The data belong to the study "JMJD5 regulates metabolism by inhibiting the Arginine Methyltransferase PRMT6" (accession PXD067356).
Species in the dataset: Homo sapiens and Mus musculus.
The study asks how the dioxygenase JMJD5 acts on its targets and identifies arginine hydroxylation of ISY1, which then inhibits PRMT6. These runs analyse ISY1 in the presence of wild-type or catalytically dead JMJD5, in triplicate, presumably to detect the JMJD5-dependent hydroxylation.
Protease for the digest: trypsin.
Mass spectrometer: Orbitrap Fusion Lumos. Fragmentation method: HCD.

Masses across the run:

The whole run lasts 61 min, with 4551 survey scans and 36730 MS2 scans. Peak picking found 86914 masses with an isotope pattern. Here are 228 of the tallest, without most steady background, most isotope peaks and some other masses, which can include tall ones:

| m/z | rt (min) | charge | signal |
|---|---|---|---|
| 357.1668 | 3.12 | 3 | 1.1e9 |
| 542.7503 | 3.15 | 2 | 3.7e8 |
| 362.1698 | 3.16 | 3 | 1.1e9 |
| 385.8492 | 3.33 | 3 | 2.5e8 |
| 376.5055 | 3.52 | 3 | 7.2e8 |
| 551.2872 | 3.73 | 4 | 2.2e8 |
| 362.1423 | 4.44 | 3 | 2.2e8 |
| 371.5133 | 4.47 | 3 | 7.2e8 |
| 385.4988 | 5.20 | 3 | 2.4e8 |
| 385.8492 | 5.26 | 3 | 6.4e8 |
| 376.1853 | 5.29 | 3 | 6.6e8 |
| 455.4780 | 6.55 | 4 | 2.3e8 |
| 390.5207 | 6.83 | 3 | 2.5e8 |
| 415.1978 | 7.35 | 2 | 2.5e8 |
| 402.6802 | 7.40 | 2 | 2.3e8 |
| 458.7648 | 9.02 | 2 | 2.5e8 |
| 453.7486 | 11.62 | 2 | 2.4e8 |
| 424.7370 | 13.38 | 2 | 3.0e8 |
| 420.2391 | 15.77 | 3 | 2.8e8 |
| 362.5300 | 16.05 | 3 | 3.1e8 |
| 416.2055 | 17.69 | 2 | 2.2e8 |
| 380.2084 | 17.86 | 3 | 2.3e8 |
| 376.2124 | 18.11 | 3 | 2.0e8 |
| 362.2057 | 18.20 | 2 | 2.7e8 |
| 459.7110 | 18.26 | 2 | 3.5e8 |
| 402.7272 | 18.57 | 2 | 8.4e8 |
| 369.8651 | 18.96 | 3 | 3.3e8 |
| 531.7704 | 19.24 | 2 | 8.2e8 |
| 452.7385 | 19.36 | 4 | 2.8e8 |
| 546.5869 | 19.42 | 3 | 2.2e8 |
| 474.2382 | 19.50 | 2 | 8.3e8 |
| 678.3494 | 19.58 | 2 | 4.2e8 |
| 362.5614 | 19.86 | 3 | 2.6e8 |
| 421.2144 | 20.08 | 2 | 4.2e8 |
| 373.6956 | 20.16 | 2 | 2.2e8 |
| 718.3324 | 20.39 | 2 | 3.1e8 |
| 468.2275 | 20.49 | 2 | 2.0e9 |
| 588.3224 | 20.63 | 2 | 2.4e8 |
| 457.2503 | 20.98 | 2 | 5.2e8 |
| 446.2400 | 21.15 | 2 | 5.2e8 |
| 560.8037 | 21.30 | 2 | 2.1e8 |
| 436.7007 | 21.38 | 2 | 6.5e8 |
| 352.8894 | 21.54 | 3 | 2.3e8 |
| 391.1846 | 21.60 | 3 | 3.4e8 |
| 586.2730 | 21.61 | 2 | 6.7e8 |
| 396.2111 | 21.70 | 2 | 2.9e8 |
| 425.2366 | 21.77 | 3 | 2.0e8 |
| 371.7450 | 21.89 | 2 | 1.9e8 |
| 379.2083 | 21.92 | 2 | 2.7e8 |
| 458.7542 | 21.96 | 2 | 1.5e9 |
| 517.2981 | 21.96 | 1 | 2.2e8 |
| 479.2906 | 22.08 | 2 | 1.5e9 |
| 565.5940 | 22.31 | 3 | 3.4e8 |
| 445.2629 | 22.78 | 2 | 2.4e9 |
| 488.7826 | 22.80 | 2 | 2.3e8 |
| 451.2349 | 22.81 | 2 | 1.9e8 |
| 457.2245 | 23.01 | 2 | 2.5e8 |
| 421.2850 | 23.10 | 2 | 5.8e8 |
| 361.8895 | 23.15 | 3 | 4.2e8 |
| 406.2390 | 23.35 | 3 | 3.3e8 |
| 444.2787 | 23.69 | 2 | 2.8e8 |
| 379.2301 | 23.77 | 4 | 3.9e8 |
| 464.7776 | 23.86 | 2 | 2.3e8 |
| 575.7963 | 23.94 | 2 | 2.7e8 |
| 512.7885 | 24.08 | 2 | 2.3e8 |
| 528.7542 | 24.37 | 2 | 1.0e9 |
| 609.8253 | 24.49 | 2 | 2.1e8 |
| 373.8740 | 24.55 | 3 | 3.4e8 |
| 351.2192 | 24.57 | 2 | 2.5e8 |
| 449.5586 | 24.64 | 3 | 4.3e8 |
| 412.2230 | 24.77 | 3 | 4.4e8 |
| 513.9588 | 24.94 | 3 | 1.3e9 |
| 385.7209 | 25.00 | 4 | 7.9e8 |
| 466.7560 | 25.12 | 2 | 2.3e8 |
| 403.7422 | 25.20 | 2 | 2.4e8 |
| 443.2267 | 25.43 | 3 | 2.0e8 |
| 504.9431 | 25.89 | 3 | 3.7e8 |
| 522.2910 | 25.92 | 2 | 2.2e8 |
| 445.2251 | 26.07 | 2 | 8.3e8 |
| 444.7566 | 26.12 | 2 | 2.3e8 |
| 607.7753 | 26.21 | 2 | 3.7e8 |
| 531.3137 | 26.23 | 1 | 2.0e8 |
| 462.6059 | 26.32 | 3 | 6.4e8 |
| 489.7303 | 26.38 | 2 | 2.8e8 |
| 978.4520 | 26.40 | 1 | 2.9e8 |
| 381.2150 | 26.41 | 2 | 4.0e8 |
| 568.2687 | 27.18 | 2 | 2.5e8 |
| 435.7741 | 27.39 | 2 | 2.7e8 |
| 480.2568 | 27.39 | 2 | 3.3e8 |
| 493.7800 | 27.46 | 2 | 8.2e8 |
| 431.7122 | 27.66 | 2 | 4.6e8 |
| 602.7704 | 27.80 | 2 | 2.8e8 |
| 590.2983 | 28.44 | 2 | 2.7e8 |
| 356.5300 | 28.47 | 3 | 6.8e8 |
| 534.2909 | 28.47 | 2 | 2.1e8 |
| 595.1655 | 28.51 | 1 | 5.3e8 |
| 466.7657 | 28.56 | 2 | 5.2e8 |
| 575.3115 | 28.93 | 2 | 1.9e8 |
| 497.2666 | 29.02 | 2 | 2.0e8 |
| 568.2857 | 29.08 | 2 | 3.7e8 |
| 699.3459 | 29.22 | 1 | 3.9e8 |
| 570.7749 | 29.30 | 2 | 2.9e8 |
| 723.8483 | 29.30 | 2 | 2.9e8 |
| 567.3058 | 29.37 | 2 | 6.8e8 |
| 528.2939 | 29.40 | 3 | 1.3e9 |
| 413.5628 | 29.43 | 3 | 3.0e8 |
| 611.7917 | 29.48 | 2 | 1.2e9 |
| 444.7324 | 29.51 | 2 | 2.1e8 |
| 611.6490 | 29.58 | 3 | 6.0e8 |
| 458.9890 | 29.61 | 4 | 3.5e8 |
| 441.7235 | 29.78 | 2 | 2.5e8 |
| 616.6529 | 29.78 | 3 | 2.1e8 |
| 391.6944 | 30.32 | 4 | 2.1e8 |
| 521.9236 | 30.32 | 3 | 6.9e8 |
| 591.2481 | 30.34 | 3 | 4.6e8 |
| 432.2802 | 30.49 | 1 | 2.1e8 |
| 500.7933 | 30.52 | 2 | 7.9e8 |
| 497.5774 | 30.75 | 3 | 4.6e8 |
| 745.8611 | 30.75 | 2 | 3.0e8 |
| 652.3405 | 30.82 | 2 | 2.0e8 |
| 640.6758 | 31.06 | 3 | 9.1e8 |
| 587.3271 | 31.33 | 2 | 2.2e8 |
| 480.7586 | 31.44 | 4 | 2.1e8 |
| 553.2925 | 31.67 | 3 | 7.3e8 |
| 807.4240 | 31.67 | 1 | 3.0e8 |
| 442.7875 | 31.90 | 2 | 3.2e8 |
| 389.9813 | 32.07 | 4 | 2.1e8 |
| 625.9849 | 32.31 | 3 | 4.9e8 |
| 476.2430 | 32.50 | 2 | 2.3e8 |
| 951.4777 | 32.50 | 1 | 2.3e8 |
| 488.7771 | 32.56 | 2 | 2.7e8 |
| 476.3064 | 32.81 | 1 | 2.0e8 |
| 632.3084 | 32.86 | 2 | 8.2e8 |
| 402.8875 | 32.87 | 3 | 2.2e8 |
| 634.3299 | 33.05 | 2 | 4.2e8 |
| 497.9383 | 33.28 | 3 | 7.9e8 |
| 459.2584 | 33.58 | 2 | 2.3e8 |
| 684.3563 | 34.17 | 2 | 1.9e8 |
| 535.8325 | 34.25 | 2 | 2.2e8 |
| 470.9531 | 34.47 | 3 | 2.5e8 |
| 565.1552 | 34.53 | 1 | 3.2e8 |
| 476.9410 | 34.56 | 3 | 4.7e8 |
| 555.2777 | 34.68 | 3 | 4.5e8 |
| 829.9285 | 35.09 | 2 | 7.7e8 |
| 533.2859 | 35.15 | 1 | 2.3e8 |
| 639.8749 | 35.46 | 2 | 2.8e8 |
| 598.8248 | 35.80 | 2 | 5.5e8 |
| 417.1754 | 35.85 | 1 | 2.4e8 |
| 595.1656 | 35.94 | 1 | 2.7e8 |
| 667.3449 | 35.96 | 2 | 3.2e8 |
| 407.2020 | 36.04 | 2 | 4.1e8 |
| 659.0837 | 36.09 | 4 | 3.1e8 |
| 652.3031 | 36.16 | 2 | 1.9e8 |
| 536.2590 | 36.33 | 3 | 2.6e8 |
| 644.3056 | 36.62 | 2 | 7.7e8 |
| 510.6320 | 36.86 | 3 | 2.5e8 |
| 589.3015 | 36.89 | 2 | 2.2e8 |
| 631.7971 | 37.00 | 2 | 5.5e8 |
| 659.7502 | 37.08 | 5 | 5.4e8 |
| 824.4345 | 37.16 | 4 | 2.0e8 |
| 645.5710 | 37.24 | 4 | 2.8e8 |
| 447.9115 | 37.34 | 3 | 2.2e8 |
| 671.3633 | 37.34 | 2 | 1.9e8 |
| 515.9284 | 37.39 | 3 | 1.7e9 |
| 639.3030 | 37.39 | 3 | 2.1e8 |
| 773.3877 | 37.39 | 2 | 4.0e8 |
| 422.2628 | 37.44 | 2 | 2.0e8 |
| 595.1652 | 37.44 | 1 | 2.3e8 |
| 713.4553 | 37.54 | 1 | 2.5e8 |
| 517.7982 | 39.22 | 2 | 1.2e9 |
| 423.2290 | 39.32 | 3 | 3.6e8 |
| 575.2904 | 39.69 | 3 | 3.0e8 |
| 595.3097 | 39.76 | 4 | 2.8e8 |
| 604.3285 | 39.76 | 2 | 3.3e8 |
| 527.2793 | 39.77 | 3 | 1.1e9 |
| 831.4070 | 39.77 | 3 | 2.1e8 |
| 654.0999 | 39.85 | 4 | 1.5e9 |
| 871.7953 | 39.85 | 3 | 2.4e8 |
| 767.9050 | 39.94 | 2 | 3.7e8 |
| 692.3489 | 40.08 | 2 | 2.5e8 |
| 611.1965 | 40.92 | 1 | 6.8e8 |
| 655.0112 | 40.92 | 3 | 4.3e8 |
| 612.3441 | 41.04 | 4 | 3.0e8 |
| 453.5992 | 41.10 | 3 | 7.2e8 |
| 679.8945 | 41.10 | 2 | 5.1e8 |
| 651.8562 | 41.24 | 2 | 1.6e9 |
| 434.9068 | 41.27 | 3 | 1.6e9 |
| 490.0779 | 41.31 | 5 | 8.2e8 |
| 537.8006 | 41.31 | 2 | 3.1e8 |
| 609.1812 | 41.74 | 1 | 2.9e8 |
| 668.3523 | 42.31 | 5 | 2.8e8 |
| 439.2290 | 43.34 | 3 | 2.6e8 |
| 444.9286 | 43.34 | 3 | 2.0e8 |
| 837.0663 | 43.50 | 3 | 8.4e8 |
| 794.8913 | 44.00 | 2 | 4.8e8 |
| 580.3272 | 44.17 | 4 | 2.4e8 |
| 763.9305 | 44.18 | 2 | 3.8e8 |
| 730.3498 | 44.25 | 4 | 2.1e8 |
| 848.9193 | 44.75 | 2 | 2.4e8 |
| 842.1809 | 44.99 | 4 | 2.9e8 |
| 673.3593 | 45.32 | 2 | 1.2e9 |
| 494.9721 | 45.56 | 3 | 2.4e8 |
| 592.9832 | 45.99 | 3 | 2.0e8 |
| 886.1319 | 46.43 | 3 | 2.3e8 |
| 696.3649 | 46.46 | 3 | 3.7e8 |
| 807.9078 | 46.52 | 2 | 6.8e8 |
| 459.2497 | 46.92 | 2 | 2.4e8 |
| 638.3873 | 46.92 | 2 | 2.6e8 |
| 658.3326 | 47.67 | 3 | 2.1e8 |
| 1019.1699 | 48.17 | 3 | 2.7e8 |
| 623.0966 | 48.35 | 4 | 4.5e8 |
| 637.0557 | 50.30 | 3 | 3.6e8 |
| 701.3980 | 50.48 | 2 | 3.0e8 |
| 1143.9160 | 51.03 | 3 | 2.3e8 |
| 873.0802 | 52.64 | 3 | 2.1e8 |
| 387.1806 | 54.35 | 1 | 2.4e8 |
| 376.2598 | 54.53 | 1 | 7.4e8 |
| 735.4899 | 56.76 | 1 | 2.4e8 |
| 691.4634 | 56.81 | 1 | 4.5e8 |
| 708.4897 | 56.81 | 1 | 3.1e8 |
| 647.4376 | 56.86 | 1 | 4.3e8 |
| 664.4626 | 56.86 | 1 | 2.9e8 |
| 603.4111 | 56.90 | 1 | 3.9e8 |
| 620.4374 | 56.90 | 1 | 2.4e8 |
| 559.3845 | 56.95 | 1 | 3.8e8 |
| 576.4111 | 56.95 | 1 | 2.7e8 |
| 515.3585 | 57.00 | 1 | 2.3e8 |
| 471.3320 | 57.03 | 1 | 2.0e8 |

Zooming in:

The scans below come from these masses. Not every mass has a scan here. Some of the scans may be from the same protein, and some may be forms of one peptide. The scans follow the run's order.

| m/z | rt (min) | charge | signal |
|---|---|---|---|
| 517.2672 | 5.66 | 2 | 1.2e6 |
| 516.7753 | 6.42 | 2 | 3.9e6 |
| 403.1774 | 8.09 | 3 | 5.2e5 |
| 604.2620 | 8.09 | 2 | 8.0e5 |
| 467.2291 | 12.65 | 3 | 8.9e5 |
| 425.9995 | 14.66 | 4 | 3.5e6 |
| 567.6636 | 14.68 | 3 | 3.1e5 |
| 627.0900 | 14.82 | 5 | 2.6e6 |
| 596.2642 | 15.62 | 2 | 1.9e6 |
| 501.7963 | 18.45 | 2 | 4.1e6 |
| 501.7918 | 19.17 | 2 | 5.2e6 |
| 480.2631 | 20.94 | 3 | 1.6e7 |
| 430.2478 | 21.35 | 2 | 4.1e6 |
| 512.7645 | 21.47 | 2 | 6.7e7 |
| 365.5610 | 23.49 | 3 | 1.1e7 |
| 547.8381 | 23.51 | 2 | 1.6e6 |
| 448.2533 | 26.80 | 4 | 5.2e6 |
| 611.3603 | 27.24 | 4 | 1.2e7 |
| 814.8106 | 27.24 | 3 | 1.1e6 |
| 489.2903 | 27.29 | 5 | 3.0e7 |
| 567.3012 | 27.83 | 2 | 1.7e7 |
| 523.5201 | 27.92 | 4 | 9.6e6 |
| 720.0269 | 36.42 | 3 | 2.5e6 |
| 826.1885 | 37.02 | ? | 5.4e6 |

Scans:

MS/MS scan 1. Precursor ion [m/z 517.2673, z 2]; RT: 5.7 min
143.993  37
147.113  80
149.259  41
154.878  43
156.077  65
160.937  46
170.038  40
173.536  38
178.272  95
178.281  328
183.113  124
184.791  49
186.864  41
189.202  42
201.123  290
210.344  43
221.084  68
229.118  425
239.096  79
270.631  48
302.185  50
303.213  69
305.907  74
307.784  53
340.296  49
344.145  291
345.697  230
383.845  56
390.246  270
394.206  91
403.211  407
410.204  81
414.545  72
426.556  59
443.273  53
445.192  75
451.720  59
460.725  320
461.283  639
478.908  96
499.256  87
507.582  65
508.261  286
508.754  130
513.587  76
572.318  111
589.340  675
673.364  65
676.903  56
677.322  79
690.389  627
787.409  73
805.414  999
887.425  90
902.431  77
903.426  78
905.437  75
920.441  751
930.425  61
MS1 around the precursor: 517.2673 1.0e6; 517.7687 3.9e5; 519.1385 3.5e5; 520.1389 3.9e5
Best hit: LDDTQASRK, probability 0.99
Protein: THO complex subunit 1 (THOC1, Q96FV9)
Marked peaks: 805.414: y7 | 920.441: y8 | 589.340: y5 | 461.283: y4 | 690.389: y6 | 229.118: b2 | 403.211: y7++ | 460.725: y8++ | 344.145: b3 | 201.123: a2 | 508.261: p-H2O++ | 390.246: y3 | 345.697: y6++ | 508.754: p-NH3++ | 572.318: y5-NH3 | 394.206: y7-H2O++ | 887.425: b8 | 147.113: y1 | 903.426: y8-H2O 13C | 902.431: y8-H2O | 445.192: b4 | 787.409: y7-H2O | 303.213: y2 | 673.364: y6-NH3 | 451.720: y8-H2O++ | 443.273: y4-H2O

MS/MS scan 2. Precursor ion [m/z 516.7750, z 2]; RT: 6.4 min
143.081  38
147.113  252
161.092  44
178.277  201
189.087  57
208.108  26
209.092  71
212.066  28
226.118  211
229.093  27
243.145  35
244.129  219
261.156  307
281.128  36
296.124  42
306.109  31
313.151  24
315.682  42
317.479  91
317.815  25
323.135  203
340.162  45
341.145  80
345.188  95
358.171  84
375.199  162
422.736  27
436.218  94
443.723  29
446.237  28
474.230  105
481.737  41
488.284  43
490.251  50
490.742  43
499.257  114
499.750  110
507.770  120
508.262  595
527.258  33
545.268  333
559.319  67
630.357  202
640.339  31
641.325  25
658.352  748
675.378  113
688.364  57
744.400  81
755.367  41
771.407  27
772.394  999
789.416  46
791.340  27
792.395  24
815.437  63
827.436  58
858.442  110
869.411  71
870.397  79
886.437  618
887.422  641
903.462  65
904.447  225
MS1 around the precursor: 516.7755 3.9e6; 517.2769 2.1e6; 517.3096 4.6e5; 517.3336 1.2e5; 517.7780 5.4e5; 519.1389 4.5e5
Best hit: STREALNNK, probability 0.99
Protein: THO complex subunit 1 (THOC1, Q96FV9)
Marked peaks: 772.394: b7 | 658.352: b6 | 886.437: b8 | 508.262: p-NH3++ | 545.268: b5 | 261.156: y2 | 147.113: y1 | 244.129: y2-NH3 | 630.357: a6 | 375.199: y3 | 507.770: p-H2O++ | 858.442: a8 | 474.230: b4 | 345.188: b3 | 358.171: y3-NH3 | 744.400: a7 | 869.411: b8-NH3 | 559.319: y5 | 827.436: y7-NH3 | 189.087: b2 | 688.364: y6 | 161.092: a2 | 488.284: y4 | 755.367: b7-NH3 | 243.145: y2-H2O | 527.258: b5-H2O | 640.339: b6-H2O | 443.723: b8++ | 446.237: a4 | 229.093: internal NN | 422.736: y7++ | 641.325: b6-NH3

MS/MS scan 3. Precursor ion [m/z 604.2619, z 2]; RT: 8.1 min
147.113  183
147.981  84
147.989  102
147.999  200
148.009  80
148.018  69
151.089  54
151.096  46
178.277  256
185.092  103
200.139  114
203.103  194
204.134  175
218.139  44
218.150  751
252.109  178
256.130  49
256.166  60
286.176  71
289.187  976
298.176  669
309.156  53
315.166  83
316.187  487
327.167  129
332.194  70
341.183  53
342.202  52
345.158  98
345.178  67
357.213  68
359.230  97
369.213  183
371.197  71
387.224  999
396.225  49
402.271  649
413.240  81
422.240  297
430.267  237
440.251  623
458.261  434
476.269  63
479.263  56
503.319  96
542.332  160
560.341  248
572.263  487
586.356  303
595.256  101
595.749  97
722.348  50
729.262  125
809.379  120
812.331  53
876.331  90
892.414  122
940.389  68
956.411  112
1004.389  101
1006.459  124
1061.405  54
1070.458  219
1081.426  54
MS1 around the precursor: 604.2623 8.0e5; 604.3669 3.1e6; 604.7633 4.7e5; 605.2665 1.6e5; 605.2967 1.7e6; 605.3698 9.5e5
Best hit: HNM[Oxidation]SGGEFQGK, probability 0.90
Protein: Mediator of RNA polymerase II transcription subunit 1 (MED1, Q15648)
Marked peaks: 572.263: p-CH4SO++ | 1070.458: y10 | 147.113: y1 | 252.109: b2 | 204.134: y2 | 729.262: b7 | 1006.459: y10-CH4SO | 892.414: y9-CH4SO | 809.379: y8 | 956.411: y9 | 595.256: p-H2O++ | 1004.389: b9 | 595.749: p-NH3++ | 876.331: b8 | 315.166: y3-NH3 | 332.194: y3 | 940.389: b9-CH4SO | 479.263: y4 | 1061.405: b10 | 812.331: b8-CH4SO | 722.348: y7

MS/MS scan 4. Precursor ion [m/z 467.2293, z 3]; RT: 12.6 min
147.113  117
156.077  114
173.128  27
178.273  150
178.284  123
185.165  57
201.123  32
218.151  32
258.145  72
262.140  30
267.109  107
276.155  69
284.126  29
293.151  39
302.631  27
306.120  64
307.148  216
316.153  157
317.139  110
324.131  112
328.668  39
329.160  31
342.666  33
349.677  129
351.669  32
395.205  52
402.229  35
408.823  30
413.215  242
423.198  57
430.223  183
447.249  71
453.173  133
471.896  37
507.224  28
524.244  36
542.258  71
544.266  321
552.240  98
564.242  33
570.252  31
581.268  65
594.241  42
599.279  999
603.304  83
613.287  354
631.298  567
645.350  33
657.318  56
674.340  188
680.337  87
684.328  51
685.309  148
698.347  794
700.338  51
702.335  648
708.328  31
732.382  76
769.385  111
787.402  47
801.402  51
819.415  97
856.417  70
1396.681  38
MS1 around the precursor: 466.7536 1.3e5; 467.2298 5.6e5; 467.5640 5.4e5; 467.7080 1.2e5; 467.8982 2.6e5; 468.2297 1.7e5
Best hit: RC[Carbamidomethyl]LNSAVGEHEK, probability 0.99
Protein: Abnormal spindle-like microcephaly-associated protein (ASPM, Q8IZT6)
Marked peaks: 599.279: y5 | 698.347: y6 | 702.335: b6 | 631.298: b5 | 613.287: b5-H2O | 544.266: b4 | 413.215: y3 | 307.148: b5-H2O++ | 674.340: a6 | 430.223: b3 | 316.153: b5++ | 685.309: b6-NH3 | 453.173: internal GEHE | 349.677: y6++ | 147.113: y1 | 324.131: internal GEH | 769.385: y7 | 317.139: b2 | 267.109: internal EH | 680.337: y6-H2O | 603.304: a5 | 258.145: y2-H2O | 542.258: y4 | 856.417: y8 | 276.155: y2 | 581.268: y5-H2O | 306.120: internal GEH-H2O | 423.198: internal VGEH | 395.205: y3-H2O | 700.338: p++ | 684.328: b6-H2O | 801.402: b7 | 524.244: y4-H2O | 402.229: a3 | 342.666: b6-H2O++ | 351.669: b6++

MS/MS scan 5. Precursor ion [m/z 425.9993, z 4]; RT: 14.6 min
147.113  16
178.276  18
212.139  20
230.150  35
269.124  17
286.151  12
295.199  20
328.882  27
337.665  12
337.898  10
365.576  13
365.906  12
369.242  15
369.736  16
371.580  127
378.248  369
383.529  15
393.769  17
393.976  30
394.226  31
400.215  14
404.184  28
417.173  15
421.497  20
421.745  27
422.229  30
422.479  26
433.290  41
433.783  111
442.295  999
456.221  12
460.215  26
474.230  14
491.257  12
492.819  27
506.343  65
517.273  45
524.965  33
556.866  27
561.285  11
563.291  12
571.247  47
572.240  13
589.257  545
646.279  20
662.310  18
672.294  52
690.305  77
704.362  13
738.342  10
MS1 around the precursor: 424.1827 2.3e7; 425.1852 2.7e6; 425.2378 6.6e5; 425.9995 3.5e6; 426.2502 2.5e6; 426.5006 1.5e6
Best hit: ERTSDTKPTRIIRK, probability 0.99
Protein: THO complex subunit 1 (THOC1, Q96FV9)
Marked peaks: 442.295: y7++ | 589.257: b5 | 371.580: y9+++ | 433.783: y7-NH3++ | 690.305: b6 | 506.343: y8++ | 672.294: b6-H2O | 571.247: b5-H2O | 433.290: y7-H2O++ | 230.150: internal TK | 421.745: p-NH3++++ | 556.866: y9++ | 460.215: internal RTSD | 212.139: internal TK-H2O | 421.497: p-H2O++++ | 295.199: y7+++ | 662.310: a6 | 269.124: b2-NH3 | 393.769: y6++ | 147.113: y1 | 474.230: b4 | 456.221: b4-H2O | 286.151: b2 | 337.898: y8+++

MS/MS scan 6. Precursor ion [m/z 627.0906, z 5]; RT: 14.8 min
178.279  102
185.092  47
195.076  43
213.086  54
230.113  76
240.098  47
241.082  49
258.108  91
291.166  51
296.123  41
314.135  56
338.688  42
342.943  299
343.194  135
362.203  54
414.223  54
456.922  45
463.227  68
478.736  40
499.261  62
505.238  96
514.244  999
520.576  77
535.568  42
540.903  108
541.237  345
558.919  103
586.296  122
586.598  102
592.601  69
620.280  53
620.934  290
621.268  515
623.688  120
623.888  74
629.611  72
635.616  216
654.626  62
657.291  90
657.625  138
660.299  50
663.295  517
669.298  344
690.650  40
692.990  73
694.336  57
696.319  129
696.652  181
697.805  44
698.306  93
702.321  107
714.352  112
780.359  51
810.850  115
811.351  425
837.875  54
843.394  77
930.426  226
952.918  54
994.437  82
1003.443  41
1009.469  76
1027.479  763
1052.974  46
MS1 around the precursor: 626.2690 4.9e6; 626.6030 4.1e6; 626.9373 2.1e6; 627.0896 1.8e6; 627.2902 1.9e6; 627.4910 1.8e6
Best hit: GRGQRGNTESKTDGDDTETVPSEQSHASGK, probability 0.99
Protein: Ribosome quality control complex subunit TCF25 (TCF25, Q9BQ70)
Marked peaks: 514.244: y10++ | 1027.479: y10 | 669.298: b19+++ | 930.426: y9 | 635.616: b18+++ | 586.296: y6 | 623.688: p-NH3^5 | 714.352: y7 | 702.321: b20+++ | 558.919: b16+++ | 505.238: y10-H2O++ | 258.108: internal EQ | 994.437: b19-H2O++ | 843.394: y8 | 520.576: b15+++ | 230.113: internal EQ-CO | 1009.469: y10-H2O | 623.888: p-NH3^5 13C | 592.601: b17+++ | 463.227: b13+++ | 499.261: y5 | 694.336: b13++ | 314.135: internal PSE | 362.203: y4 | 952.918: b18++ | 837.875: b16++ | 291.166: y3 | 780.359: b15++ | 185.092: internal PS | 240.098: internal EQ-H2O | 1052.974: b20++ | 1003.443: b19++ | 296.123: internal PSE-H2O | 478.736: b9++

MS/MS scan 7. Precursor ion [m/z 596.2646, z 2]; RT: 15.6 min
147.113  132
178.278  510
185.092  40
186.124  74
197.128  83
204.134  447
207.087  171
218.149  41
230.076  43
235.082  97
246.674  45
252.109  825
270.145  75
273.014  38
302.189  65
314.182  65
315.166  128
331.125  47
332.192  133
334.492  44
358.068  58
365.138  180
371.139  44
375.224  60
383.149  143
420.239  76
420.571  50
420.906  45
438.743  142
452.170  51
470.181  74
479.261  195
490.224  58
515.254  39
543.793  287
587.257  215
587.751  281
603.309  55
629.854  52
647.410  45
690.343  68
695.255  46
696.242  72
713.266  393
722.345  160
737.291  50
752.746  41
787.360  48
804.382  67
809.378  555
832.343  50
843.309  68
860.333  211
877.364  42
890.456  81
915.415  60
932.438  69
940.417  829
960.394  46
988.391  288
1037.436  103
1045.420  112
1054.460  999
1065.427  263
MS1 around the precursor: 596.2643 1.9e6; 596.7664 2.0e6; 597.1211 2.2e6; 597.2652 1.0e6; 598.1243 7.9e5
Compared with scan 3, this peptide measures about 15.99 Da lighter. The peaks in common include that scan's b2, y1, y2, y3, y4, y7 and y8. Shifted by that mass: that scan's b7 to 713.266, b8 to 860.333, b9 to 988.391, b10 to 1045.420, y9 to 940.417.
Best hit: HNMSGGEFQGK, probability 0.99
Protein: Mediator of RNA polymerase II transcription subunit 1 (MED1, Q15648)
Marked peaks: 1054.460: y10 | 940.417: y9 | 252.109: b2 | 809.378: y8 | 204.134: y2 | 713.266: b7 | 988.391: b9 | 587.751: p-NH3++ | 587.257: p-H2O++ | 860.333: b8 | 479.261: y4 | 365.138: b3-H2O | 722.345: y7 | 383.149: b3 | 332.192: y3 | 147.113: y1 | 315.166: y3-NH3 | 1045.420: b10 | 1037.436: y10-NH3 | 235.082: b2-NH3 | 470.181: b4 | 186.124: y2-H2O | 696.242: b7-NH3 | 843.309: b8-NH3 | 314.182: y3-H2O | 452.170: b4-H2O | 832.343: a8 | 331.125: internal SGGE | 695.255: b7-H2O | 960.394: a9
Apparently also in the isolation window: EMQNSLNNDK (2+, m/z 596.77): 490.224: y4 | 603.309: y5 | 690.343: y6 | 804.382: y7 | 932.438: y8

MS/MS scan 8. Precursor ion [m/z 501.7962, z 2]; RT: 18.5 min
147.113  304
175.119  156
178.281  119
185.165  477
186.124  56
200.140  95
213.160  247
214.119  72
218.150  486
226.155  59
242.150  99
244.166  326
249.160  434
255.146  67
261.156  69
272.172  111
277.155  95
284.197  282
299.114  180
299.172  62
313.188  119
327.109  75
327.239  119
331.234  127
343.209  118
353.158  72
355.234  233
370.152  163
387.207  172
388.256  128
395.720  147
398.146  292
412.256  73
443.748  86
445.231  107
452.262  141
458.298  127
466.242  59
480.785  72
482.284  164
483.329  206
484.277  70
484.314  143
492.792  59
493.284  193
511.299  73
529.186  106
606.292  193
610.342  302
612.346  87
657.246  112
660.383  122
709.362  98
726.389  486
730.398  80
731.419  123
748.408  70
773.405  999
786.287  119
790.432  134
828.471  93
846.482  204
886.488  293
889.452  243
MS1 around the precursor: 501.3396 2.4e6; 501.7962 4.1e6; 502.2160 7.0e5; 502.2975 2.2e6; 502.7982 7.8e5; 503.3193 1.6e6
Best hit: VLYQRAPR, probability 0.98
Protein: Ribosome quality control complex subunit TCF25 (TCF25, Q9BQ70)
Marked peaks: 773.405: y6-NH3 | 185.165: a2 | 610.342: y5-NH3 | 886.488: y7-NH3 | 213.160: b2 | 493.284: p-NH3++ | 387.207: y6-NH3++ | 482.284: y4-NH3 | 175.119: y1 | 395.720: y6++ | 452.262: y7++ | 790.432: y6 | 731.419: b6 | 660.383: b5 | 343.209: y3 | 272.172: y2 | 828.471: b7 | 443.748: y7-NH3++ | 255.146: y2-NH3 | 492.792: p-H2O++

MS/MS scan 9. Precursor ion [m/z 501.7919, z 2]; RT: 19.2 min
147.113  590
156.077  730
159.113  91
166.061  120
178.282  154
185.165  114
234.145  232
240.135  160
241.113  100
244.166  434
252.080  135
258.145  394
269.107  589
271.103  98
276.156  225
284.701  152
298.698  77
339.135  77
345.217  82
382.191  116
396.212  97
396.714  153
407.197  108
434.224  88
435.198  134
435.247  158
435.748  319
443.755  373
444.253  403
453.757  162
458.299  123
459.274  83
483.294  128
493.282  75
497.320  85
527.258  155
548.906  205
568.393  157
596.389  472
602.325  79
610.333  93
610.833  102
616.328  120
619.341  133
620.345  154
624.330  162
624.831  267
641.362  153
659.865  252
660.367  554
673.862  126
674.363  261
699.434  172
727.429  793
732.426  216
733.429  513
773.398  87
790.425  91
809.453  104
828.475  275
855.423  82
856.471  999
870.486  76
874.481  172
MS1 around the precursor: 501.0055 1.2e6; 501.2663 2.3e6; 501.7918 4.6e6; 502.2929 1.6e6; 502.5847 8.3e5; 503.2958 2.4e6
Best hit: LVRQVMEK, probability 0.99
Protein: Mediator of RNA polymerase II transcription subunit 1 (MED1, Q15648)
Marked peaks: 856.471: b7 | 727.429: b6 | 147.113: y1 | 596.389: b5 | 258.145: y2-H2O | 828.475: a7 | 276.156: y2 | 699.434: a6 | 568.393: a5 | 185.165: a2 | 407.197: y3 | 790.425: y6 | 773.398: y6-NH3 | 497.320: b4 | 298.698: b5++ | 493.282: p-NH3++

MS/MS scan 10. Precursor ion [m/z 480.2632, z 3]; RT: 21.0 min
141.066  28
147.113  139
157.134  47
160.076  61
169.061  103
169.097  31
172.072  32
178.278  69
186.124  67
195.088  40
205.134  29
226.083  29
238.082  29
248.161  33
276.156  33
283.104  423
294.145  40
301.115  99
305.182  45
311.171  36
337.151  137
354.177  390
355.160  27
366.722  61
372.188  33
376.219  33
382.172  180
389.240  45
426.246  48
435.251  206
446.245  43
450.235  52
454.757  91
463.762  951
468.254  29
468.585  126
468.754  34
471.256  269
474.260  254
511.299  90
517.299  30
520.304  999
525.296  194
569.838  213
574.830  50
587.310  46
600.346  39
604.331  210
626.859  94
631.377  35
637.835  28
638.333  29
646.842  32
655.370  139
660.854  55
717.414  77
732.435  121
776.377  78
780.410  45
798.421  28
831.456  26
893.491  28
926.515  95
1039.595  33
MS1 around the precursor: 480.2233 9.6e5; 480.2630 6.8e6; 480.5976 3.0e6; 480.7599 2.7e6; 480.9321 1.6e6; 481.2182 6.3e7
Best hit: EGNVLGHSRIAGTK, probability 0.99
Protein: Sideroflexin-4 (SFXN4, Q6P4A7)
Marked peaks: 520.304: y10++ | 463.762: y9++ | 283.104: b3-H2O | 354.177: b7++ | 474.260: p-H2O+++ | 569.838: y11++ | 435.251: y8++ | 382.172: b4-H2O | 655.370: y13++ | 147.113: y1 | 732.435: y7 | 169.061: b2-H2O | 301.115: b3 | 926.515: y9 | 626.859: y12++ | 454.757: y9-H2O++ | 511.299: y10-H2O++ | 366.722: y7++ | 426.246: y8-H2O++ | 587.310: b12-H2O++ | 305.182: y3 | 195.088: internal GH | 248.161: y2 | 376.219: y4 | 1039.595: y10 | 646.842: b13++ | 172.072: internal GN | 638.333: b13-H2O++ 13C | 637.835: b13-H2O++

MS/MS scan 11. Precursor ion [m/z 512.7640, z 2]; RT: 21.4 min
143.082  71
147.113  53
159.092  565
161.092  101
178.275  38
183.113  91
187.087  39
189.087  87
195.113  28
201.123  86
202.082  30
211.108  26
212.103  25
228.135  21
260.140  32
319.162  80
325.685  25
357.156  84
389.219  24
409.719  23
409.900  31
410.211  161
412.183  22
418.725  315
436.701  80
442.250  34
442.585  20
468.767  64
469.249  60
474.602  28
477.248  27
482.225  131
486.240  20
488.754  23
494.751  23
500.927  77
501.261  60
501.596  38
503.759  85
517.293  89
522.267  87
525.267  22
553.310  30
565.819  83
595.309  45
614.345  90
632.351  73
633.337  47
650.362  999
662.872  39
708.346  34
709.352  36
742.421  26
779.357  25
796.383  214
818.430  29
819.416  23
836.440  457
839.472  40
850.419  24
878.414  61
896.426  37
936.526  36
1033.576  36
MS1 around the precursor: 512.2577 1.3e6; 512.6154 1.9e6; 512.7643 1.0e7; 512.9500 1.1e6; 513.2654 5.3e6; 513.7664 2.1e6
Best hit: STWPRYSK, probability 0.99
Protein: Ribosome quality control complex subunit TCF25 (TCF25, Q9BQ70)
Marked peaks: 650.362: y5 | 159.092: imm(W) | 836.440: y6 | 418.725: y6++ | 410.211: y6-NH3++ | 161.092: a2 | 189.087: b2 | 503.759: p-H2O++ | 357.156: b3-H2O | 632.351: y5-H2O | 878.414: b7 | 469.249: y7++ | 147.113: y1 | 633.337: y5-NH3 | 553.310: y4 | 818.430: y6-H2O | 325.685: y5++ | 850.419: a7 | 409.719: y6-H2O++ | 819.416: y6-NH3

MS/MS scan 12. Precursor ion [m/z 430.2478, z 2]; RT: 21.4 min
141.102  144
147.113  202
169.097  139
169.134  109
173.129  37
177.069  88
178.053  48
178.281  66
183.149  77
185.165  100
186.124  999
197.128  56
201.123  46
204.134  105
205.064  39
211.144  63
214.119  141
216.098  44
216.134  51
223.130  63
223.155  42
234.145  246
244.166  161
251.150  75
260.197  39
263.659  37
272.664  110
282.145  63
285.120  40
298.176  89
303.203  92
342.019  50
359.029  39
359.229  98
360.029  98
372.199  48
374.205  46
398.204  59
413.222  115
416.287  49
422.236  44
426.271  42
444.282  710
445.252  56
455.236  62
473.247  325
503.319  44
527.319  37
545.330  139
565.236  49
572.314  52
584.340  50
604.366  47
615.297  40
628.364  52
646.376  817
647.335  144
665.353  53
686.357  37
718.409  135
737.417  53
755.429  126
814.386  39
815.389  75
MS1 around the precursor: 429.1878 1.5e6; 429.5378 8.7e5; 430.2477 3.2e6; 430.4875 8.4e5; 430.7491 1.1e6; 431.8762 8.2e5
Best hit: NVTTPISK, probability 0.99
Protein: Abnormal spindle-like microcephaly-associated protein (ASPM, Q8IZT6)
Marked peaks: 186.124: a2 | 646.376: y6 | 444.282: y4 | 234.145: y2 | 147.113: y1 | 214.119: b2 | 545.330: y5 | 298.176: internal PIS | 183.149: internal PI-CO | 211.144: internal PI | 398.204: b4-H2O | 628.364: y6-H2O | 216.134: y2-H2O | 201.123: internal VT | 426.271: y4-H2O | 527.319: y5-H2O | 173.129: internal VT-CO

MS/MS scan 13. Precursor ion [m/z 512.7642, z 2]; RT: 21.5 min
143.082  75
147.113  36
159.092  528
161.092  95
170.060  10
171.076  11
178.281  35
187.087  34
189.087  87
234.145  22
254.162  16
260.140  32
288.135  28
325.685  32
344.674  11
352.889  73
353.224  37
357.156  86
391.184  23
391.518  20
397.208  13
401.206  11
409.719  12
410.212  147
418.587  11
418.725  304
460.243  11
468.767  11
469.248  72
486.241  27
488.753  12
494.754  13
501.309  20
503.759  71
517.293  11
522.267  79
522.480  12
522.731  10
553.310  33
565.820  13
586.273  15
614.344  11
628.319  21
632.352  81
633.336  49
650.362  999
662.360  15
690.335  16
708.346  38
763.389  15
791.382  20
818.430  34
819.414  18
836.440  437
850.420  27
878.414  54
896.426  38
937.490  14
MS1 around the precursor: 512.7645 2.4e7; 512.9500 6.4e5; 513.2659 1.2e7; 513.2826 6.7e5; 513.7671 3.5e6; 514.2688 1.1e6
The same precursor as scan 11 and at about the same time. Shared peaks include scan 11's b7, y1, y4, y5, y5++, y6, y6++ and y7++.
Best hit: STWPRYSK, probability 0.99
Protein: Ribosome quality control complex subunit TCF25 (TCF25, Q9BQ70)
Marked peaks: 650.362: y5 | 159.092: imm(W) | 836.440: y6 | 418.725: y6++ | 410.212: y6-NH3++ | 161.092: a2 | 189.087: b2 | 357.156: b3-H2O | 632.352: y5-H2O | 469.248: y7++ | 503.759: p-H2O++ | 878.414: b7 | 633.336: y5-NH3 | 147.113: y1 | 818.430: y6-H2O | 553.310: y4 | 260.140: internal TW-CO | 325.685: y5++ | 288.135: internal TW | 850.420: a7 | 234.145: y2 | 628.319: b5 | 791.382: b6 | 819.414: y6-NH3 | 254.162: internal PR | 763.389: a6 | 937.490: y7 | 397.208: y3 | 409.719: y6-H2O++ | 171.076: b2-H2O | 460.243: y7-H2O++

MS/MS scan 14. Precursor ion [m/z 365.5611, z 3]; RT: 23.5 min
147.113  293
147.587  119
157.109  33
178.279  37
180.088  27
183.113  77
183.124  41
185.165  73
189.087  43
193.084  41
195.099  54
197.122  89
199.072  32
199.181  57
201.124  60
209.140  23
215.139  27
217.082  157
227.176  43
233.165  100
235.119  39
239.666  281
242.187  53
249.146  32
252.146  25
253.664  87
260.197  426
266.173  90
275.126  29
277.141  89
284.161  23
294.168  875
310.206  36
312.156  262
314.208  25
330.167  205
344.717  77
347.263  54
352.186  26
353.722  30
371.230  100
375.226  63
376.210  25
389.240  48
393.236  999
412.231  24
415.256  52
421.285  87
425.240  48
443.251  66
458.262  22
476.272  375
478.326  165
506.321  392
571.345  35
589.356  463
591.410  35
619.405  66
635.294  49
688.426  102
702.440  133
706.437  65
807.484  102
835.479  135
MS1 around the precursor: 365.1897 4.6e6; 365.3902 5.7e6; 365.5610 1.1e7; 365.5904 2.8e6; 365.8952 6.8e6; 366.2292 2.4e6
Best hit: RHVILSEIK, probability 0.99
Protein: Ribosome quality control complex subunit TCF25 (TCF25, Q9BQ70)
Marked peaks: 393.236: b3 | 294.168: b2 | 589.356: y5 | 260.197: y2 | 506.321: b4 | 476.272: y4 | 147.113: y1 | 312.156: internal LSE-H2O | 330.167: internal LSE | 478.326: a4 | 217.082: internal SE | 835.479: b7 | 702.440: y6 | 147.587: b2++ | 688.426: b6-H2O | 807.484: a7 | 371.230: y3-H2O | 266.173: a2 | 197.122: b3++ | 277.141: b2-NH3 | 253.664: b4++ | 183.113: internal LS-H2O | 344.717: b6-H2O++ | 443.251: internal ILSE | 619.405: b5 | 706.437: b6 | 375.226: b3-H2O | 201.124: internal LS | 199.181: internal IL-CO | 242.187: y2-H2O | 389.240: y3 | 189.087: internal SE-CO | 227.176: internal IL | 310.206: b5++ | 571.345: y5-H2O | 591.410: a5 | 199.072: internal SE-H2O | 353.722: b6++ | 376.210: b3-NH3 | 314.208: internal ILS | 458.262: y4-H2O

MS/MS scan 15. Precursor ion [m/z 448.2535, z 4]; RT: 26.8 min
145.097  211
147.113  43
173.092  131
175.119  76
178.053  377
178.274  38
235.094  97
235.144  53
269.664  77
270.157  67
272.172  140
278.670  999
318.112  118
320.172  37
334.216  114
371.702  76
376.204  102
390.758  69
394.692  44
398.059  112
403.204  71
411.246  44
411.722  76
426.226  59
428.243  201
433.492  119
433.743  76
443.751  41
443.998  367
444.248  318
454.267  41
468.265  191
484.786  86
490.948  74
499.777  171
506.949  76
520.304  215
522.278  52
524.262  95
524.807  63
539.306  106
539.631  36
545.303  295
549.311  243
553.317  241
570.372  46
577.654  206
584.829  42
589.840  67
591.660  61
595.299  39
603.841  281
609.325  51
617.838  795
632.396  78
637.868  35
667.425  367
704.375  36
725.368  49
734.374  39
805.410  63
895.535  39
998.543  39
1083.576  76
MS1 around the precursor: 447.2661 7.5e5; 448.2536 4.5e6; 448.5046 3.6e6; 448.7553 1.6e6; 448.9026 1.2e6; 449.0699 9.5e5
Best hit: RYFGARAILGEQRPR, probability 0.99
Protein: Ribosome quality control complex subunit TCF25 (TCF25, Q9BQ70)
Marked peaks: 278.670: y4++ | 617.838: b11++ | 443.998: p-NH3++++ | 444.248: p-NH3++++ 13C | 545.303: y14+++ | 553.317: b10++ | 520.304: y9++ | 428.243: y7++ | 468.265: b8++ | 272.172: y2 | 376.204: b6++ | 524.262: b4 | 484.786: y8++ | 411.722: b7++ | 506.949: b13+++ | 175.119: y1 | 371.702: y6++ | 490.948: y13+++ | 270.157: y4-NH3++ | 589.840: y10-NH3++ | 524.807: b9++ | 805.410: b7-NH3 | 609.325: b11-NH3++ | 725.368: y6-NH3 | 411.246: y3-NH3 | 443.751: p-H2O++++ | 734.374: b6-NH3 | 595.299: b5 | 320.172: b2

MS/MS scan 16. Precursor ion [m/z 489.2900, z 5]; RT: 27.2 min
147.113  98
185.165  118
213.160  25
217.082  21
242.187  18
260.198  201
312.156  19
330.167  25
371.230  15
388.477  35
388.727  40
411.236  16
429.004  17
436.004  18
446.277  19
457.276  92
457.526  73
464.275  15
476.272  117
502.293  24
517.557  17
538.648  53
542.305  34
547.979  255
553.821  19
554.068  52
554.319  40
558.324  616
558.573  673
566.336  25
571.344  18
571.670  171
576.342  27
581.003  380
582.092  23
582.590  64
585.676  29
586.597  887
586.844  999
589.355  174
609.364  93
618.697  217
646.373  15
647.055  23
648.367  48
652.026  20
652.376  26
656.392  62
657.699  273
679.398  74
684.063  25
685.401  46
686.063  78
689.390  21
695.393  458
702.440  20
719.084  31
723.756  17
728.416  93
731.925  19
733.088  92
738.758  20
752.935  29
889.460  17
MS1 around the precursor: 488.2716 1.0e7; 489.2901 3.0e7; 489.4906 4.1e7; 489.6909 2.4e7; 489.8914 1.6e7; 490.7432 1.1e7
Against scan 14, the neutral mass is about 1347.75 Da heavier. Recurring here: scan 14's y1, y2, y4, y5 and y6.
Best hit: VLYQRAPRNIHRHVILSEIK, probability 0.99
Protein: Ribosome quality control complex subunit TCF25 (TCF25, Q9BQ70)
Marked peaks: 581.003: b14+++ | 547.979: b13+++ | 618.697: b15+++ | 260.198: y2 | 589.355: y5 | 185.165: a2 | 476.272: y4 | 147.113: y1 | 728.416: b18+++ | 656.392: b16+++ | 685.401: b17+++ | 752.935: b12++ | 213.160: b2 | 330.167: internal LSE | 502.293: b12+++ | 647.055: y16+++ | 702.440: y6 | 312.156: internal LSE-H2O | 571.344: y14+++ | 242.187: y2-H2O | 371.230: y3-H2O

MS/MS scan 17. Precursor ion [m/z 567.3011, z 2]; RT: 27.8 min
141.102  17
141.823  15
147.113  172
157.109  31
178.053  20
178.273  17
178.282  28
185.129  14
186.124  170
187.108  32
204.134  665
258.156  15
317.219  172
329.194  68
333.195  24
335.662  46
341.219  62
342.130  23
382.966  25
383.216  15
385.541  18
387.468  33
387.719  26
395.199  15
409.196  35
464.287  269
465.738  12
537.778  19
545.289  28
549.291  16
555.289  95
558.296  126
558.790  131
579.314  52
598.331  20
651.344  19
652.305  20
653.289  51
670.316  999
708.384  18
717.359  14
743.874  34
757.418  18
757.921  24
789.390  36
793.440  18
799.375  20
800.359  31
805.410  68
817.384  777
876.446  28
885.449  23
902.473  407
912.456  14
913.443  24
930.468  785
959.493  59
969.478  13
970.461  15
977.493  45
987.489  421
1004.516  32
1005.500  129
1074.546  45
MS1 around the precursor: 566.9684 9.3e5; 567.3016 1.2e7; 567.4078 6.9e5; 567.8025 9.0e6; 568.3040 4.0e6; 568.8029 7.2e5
Best hit: RTAPEDFLGK, probability 0.99
Protein: THO complex subunit 1 (THOC1, Q96FV9)
Marked peaks: 670.316: b6 | 930.468: b8 | 817.384: b7 | 204.134: y2 | 987.489: b9 | 902.473: a8 | 464.287: y4 | 147.113: y1 | 317.219: y3 | 186.124: y2-H2O | 558.790: p-NH3++ | 558.296: p-H2O++ | 555.289: b5 | 329.194: b3 | 805.410: y7 | 959.493: y9-H2O | 579.314: y5 | 653.289: b6-NH3 | 335.662: b6++ | 977.493: y9 | 789.390: a7 | 409.196: b7++ | 187.108: y2-NH3 | 800.359: b7-NH3 | 876.446: y8 | 913.443: b8-NH3 | 342.130: internal PED | 652.305: b6-H2O | 799.375: b7-H2O | 258.156: b2 | 970.461: b9-NH3 | 912.456: b8-H2O | 969.478: b9-H2O | 465.738: b8++

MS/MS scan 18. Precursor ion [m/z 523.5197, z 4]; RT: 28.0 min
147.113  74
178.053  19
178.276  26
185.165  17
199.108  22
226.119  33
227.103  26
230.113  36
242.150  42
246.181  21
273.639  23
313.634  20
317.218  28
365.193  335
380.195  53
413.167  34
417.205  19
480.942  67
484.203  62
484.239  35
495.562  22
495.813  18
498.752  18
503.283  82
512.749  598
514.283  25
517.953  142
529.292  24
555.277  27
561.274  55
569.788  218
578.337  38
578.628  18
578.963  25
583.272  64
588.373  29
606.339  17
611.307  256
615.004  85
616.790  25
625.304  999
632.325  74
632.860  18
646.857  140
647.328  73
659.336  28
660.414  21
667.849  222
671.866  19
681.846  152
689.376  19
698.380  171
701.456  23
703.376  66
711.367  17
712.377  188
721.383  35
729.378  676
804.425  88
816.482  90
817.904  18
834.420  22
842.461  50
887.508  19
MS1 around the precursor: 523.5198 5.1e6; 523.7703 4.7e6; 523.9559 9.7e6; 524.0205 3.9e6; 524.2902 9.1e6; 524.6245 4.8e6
Best hit: RRWHEMAGPQLPEGEAVK, probability 0.99
Protein: Mesoderm induction early response protein 2 (MIER2, Q8N344)
Marked peaks: 625.304: b10++ | 729.378: y7 | 512.749: b8++ | 365.193: y7++ | 681.846: b11++ | 503.283: y5 | 147.113: y1 | 632.325: y6 | 583.272: internal PEGEAV | 484.203: internal PEGEA | 561.274: b9++ | 842.461: y8 | 242.150: internal QL | 484.239: b7++ | 413.167: internal PEGE | 226.119: internal PQ | 317.218: y3 | 227.103: internal PE | 616.790: b10-NH3++ | 199.108: internal PE-CO | 246.181: y2 | 417.205: b10+++ | 711.367: y7-H2O

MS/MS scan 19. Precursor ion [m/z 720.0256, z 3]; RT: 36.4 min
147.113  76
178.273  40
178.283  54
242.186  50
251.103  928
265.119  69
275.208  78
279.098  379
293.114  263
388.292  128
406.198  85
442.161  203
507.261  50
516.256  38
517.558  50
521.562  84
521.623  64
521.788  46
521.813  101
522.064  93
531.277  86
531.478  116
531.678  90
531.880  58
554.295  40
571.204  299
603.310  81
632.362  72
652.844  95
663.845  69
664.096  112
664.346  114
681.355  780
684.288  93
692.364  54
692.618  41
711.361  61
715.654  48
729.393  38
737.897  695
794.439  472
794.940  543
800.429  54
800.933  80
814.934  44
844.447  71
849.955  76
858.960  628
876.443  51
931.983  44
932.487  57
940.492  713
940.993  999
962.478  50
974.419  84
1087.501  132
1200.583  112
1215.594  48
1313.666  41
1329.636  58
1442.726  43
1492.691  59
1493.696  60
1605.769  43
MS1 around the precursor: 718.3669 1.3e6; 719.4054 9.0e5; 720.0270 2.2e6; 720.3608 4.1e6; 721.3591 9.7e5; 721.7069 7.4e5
Best hit: DYYEILGVSRGASDEDLKK, probability 0.99
Protein: DnaJ homolog subfamily B member 12 (DNAJB12, Q9NXW2)
Marked peaks: 940.993: y17++ 13C | 251.103: a2 | 681.355: y13++ | 940.492: y17++ | 737.897: y14++ | 858.960: y16++ | 794.940: y15++ 13C | 794.439: y15++ | 279.098: b2 | 571.204: b4 | 293.114: internal YE | 442.161: b3 | 388.292: y3 | 652.844: y12++ | 684.288: b5 | 406.198: internal YEI | 603.310: y11++ | 275.208: y2 | 849.955: y16-H2O++ | 147.113: y1 | 632.362: y5 | 265.119: internal YE-CO | 932.487: y17-NH3++ 13C | 962.478: y9 | 242.186: internal LK | 931.983: y17-NH3++

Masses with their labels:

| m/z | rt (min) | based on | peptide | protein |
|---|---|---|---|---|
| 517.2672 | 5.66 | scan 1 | LDDTQASRK | THOC1 |
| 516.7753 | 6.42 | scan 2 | STREALNNK | THOC1 |
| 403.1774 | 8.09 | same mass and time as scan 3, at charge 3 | HNM[Oxidation]SGGEFQGK | MED1 |
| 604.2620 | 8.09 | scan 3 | HNM[Oxidation]SGGEFQGK | MED1 |
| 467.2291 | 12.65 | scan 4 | RC[Carbamidomethyl]LNSAVGEHEK | ASPM |
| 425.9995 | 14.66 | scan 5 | ERTSDTKPTRIIRK | THOC1 |
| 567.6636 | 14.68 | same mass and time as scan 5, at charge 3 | ERTSDTKPTRIIRK | THOC1 |
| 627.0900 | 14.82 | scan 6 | GRGQRGNTESKTDGDDTETVPSEQSHASGK | TCF25 |
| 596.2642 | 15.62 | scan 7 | HNMSGGEFQGK | MED1 |
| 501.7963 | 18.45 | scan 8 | VLYQRAPR | TCF25 |
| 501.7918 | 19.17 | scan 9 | LVRQVMEK | MED1 |
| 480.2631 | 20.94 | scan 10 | EGNVLGHSRIAGTK | SFXN4 |
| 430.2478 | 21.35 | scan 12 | NVTTPISK | ASPM |
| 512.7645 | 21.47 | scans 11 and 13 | STWPRYSK | TCF25 |
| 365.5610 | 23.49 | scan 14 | RHVILSEIK | TCF25 |
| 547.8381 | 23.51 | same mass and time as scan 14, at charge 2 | RHVILSEIK | TCF25 |
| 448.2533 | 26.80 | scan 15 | RYFGARAILGEQRPR | TCF25 |
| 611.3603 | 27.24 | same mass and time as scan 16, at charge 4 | VLYQRAPRNIHRHVILSEIK | TCF25 |
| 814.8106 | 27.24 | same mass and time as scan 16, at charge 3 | VLYQRAPRNIHRHVILSEIK | TCF25 |
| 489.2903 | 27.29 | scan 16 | VLYQRAPRNIHRHVILSEIK | TCF25 |
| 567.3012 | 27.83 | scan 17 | RTAPEDFLGK | THOC1 |
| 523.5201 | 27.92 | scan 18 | RRWHEMAGPQLPEGEAVK | MIER2 |
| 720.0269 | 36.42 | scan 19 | DYYEILGVSRGASDEDLKK | DNAJB12 |
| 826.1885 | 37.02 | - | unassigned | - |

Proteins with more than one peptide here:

- Scans 1, 2, 5 and 17: 4 peptides of THO complex subunit 1 (THOC1, Q96FV9). These scans cover residues 20-28, 276-284 and 402-425 of its 657 residues.
- Scans 3, 7 and 9: 2 peptides of Mediator of RNA polymerase II transcription subunit 1 (MED1, Q15648). These scans cover residues 39-46 and 1344-1354 of its 1581 residues.
- Scans 4 and 12: 2 peptides of Abnormal spindle-like microcephaly-associated protein (ASPM, Q8IZT6). These scans cover residues 519-530 and 619-626 of its 3477 residues.
- Scans 6, 8, 11, 13, 14, 15 and 16: 6 peptides of Ribosome quality control complex subunit TCF25 (TCF25, Q9BQ70). These scans cover residues 95-124, 193-207, 224-231 and 546-565 of its 676 residues.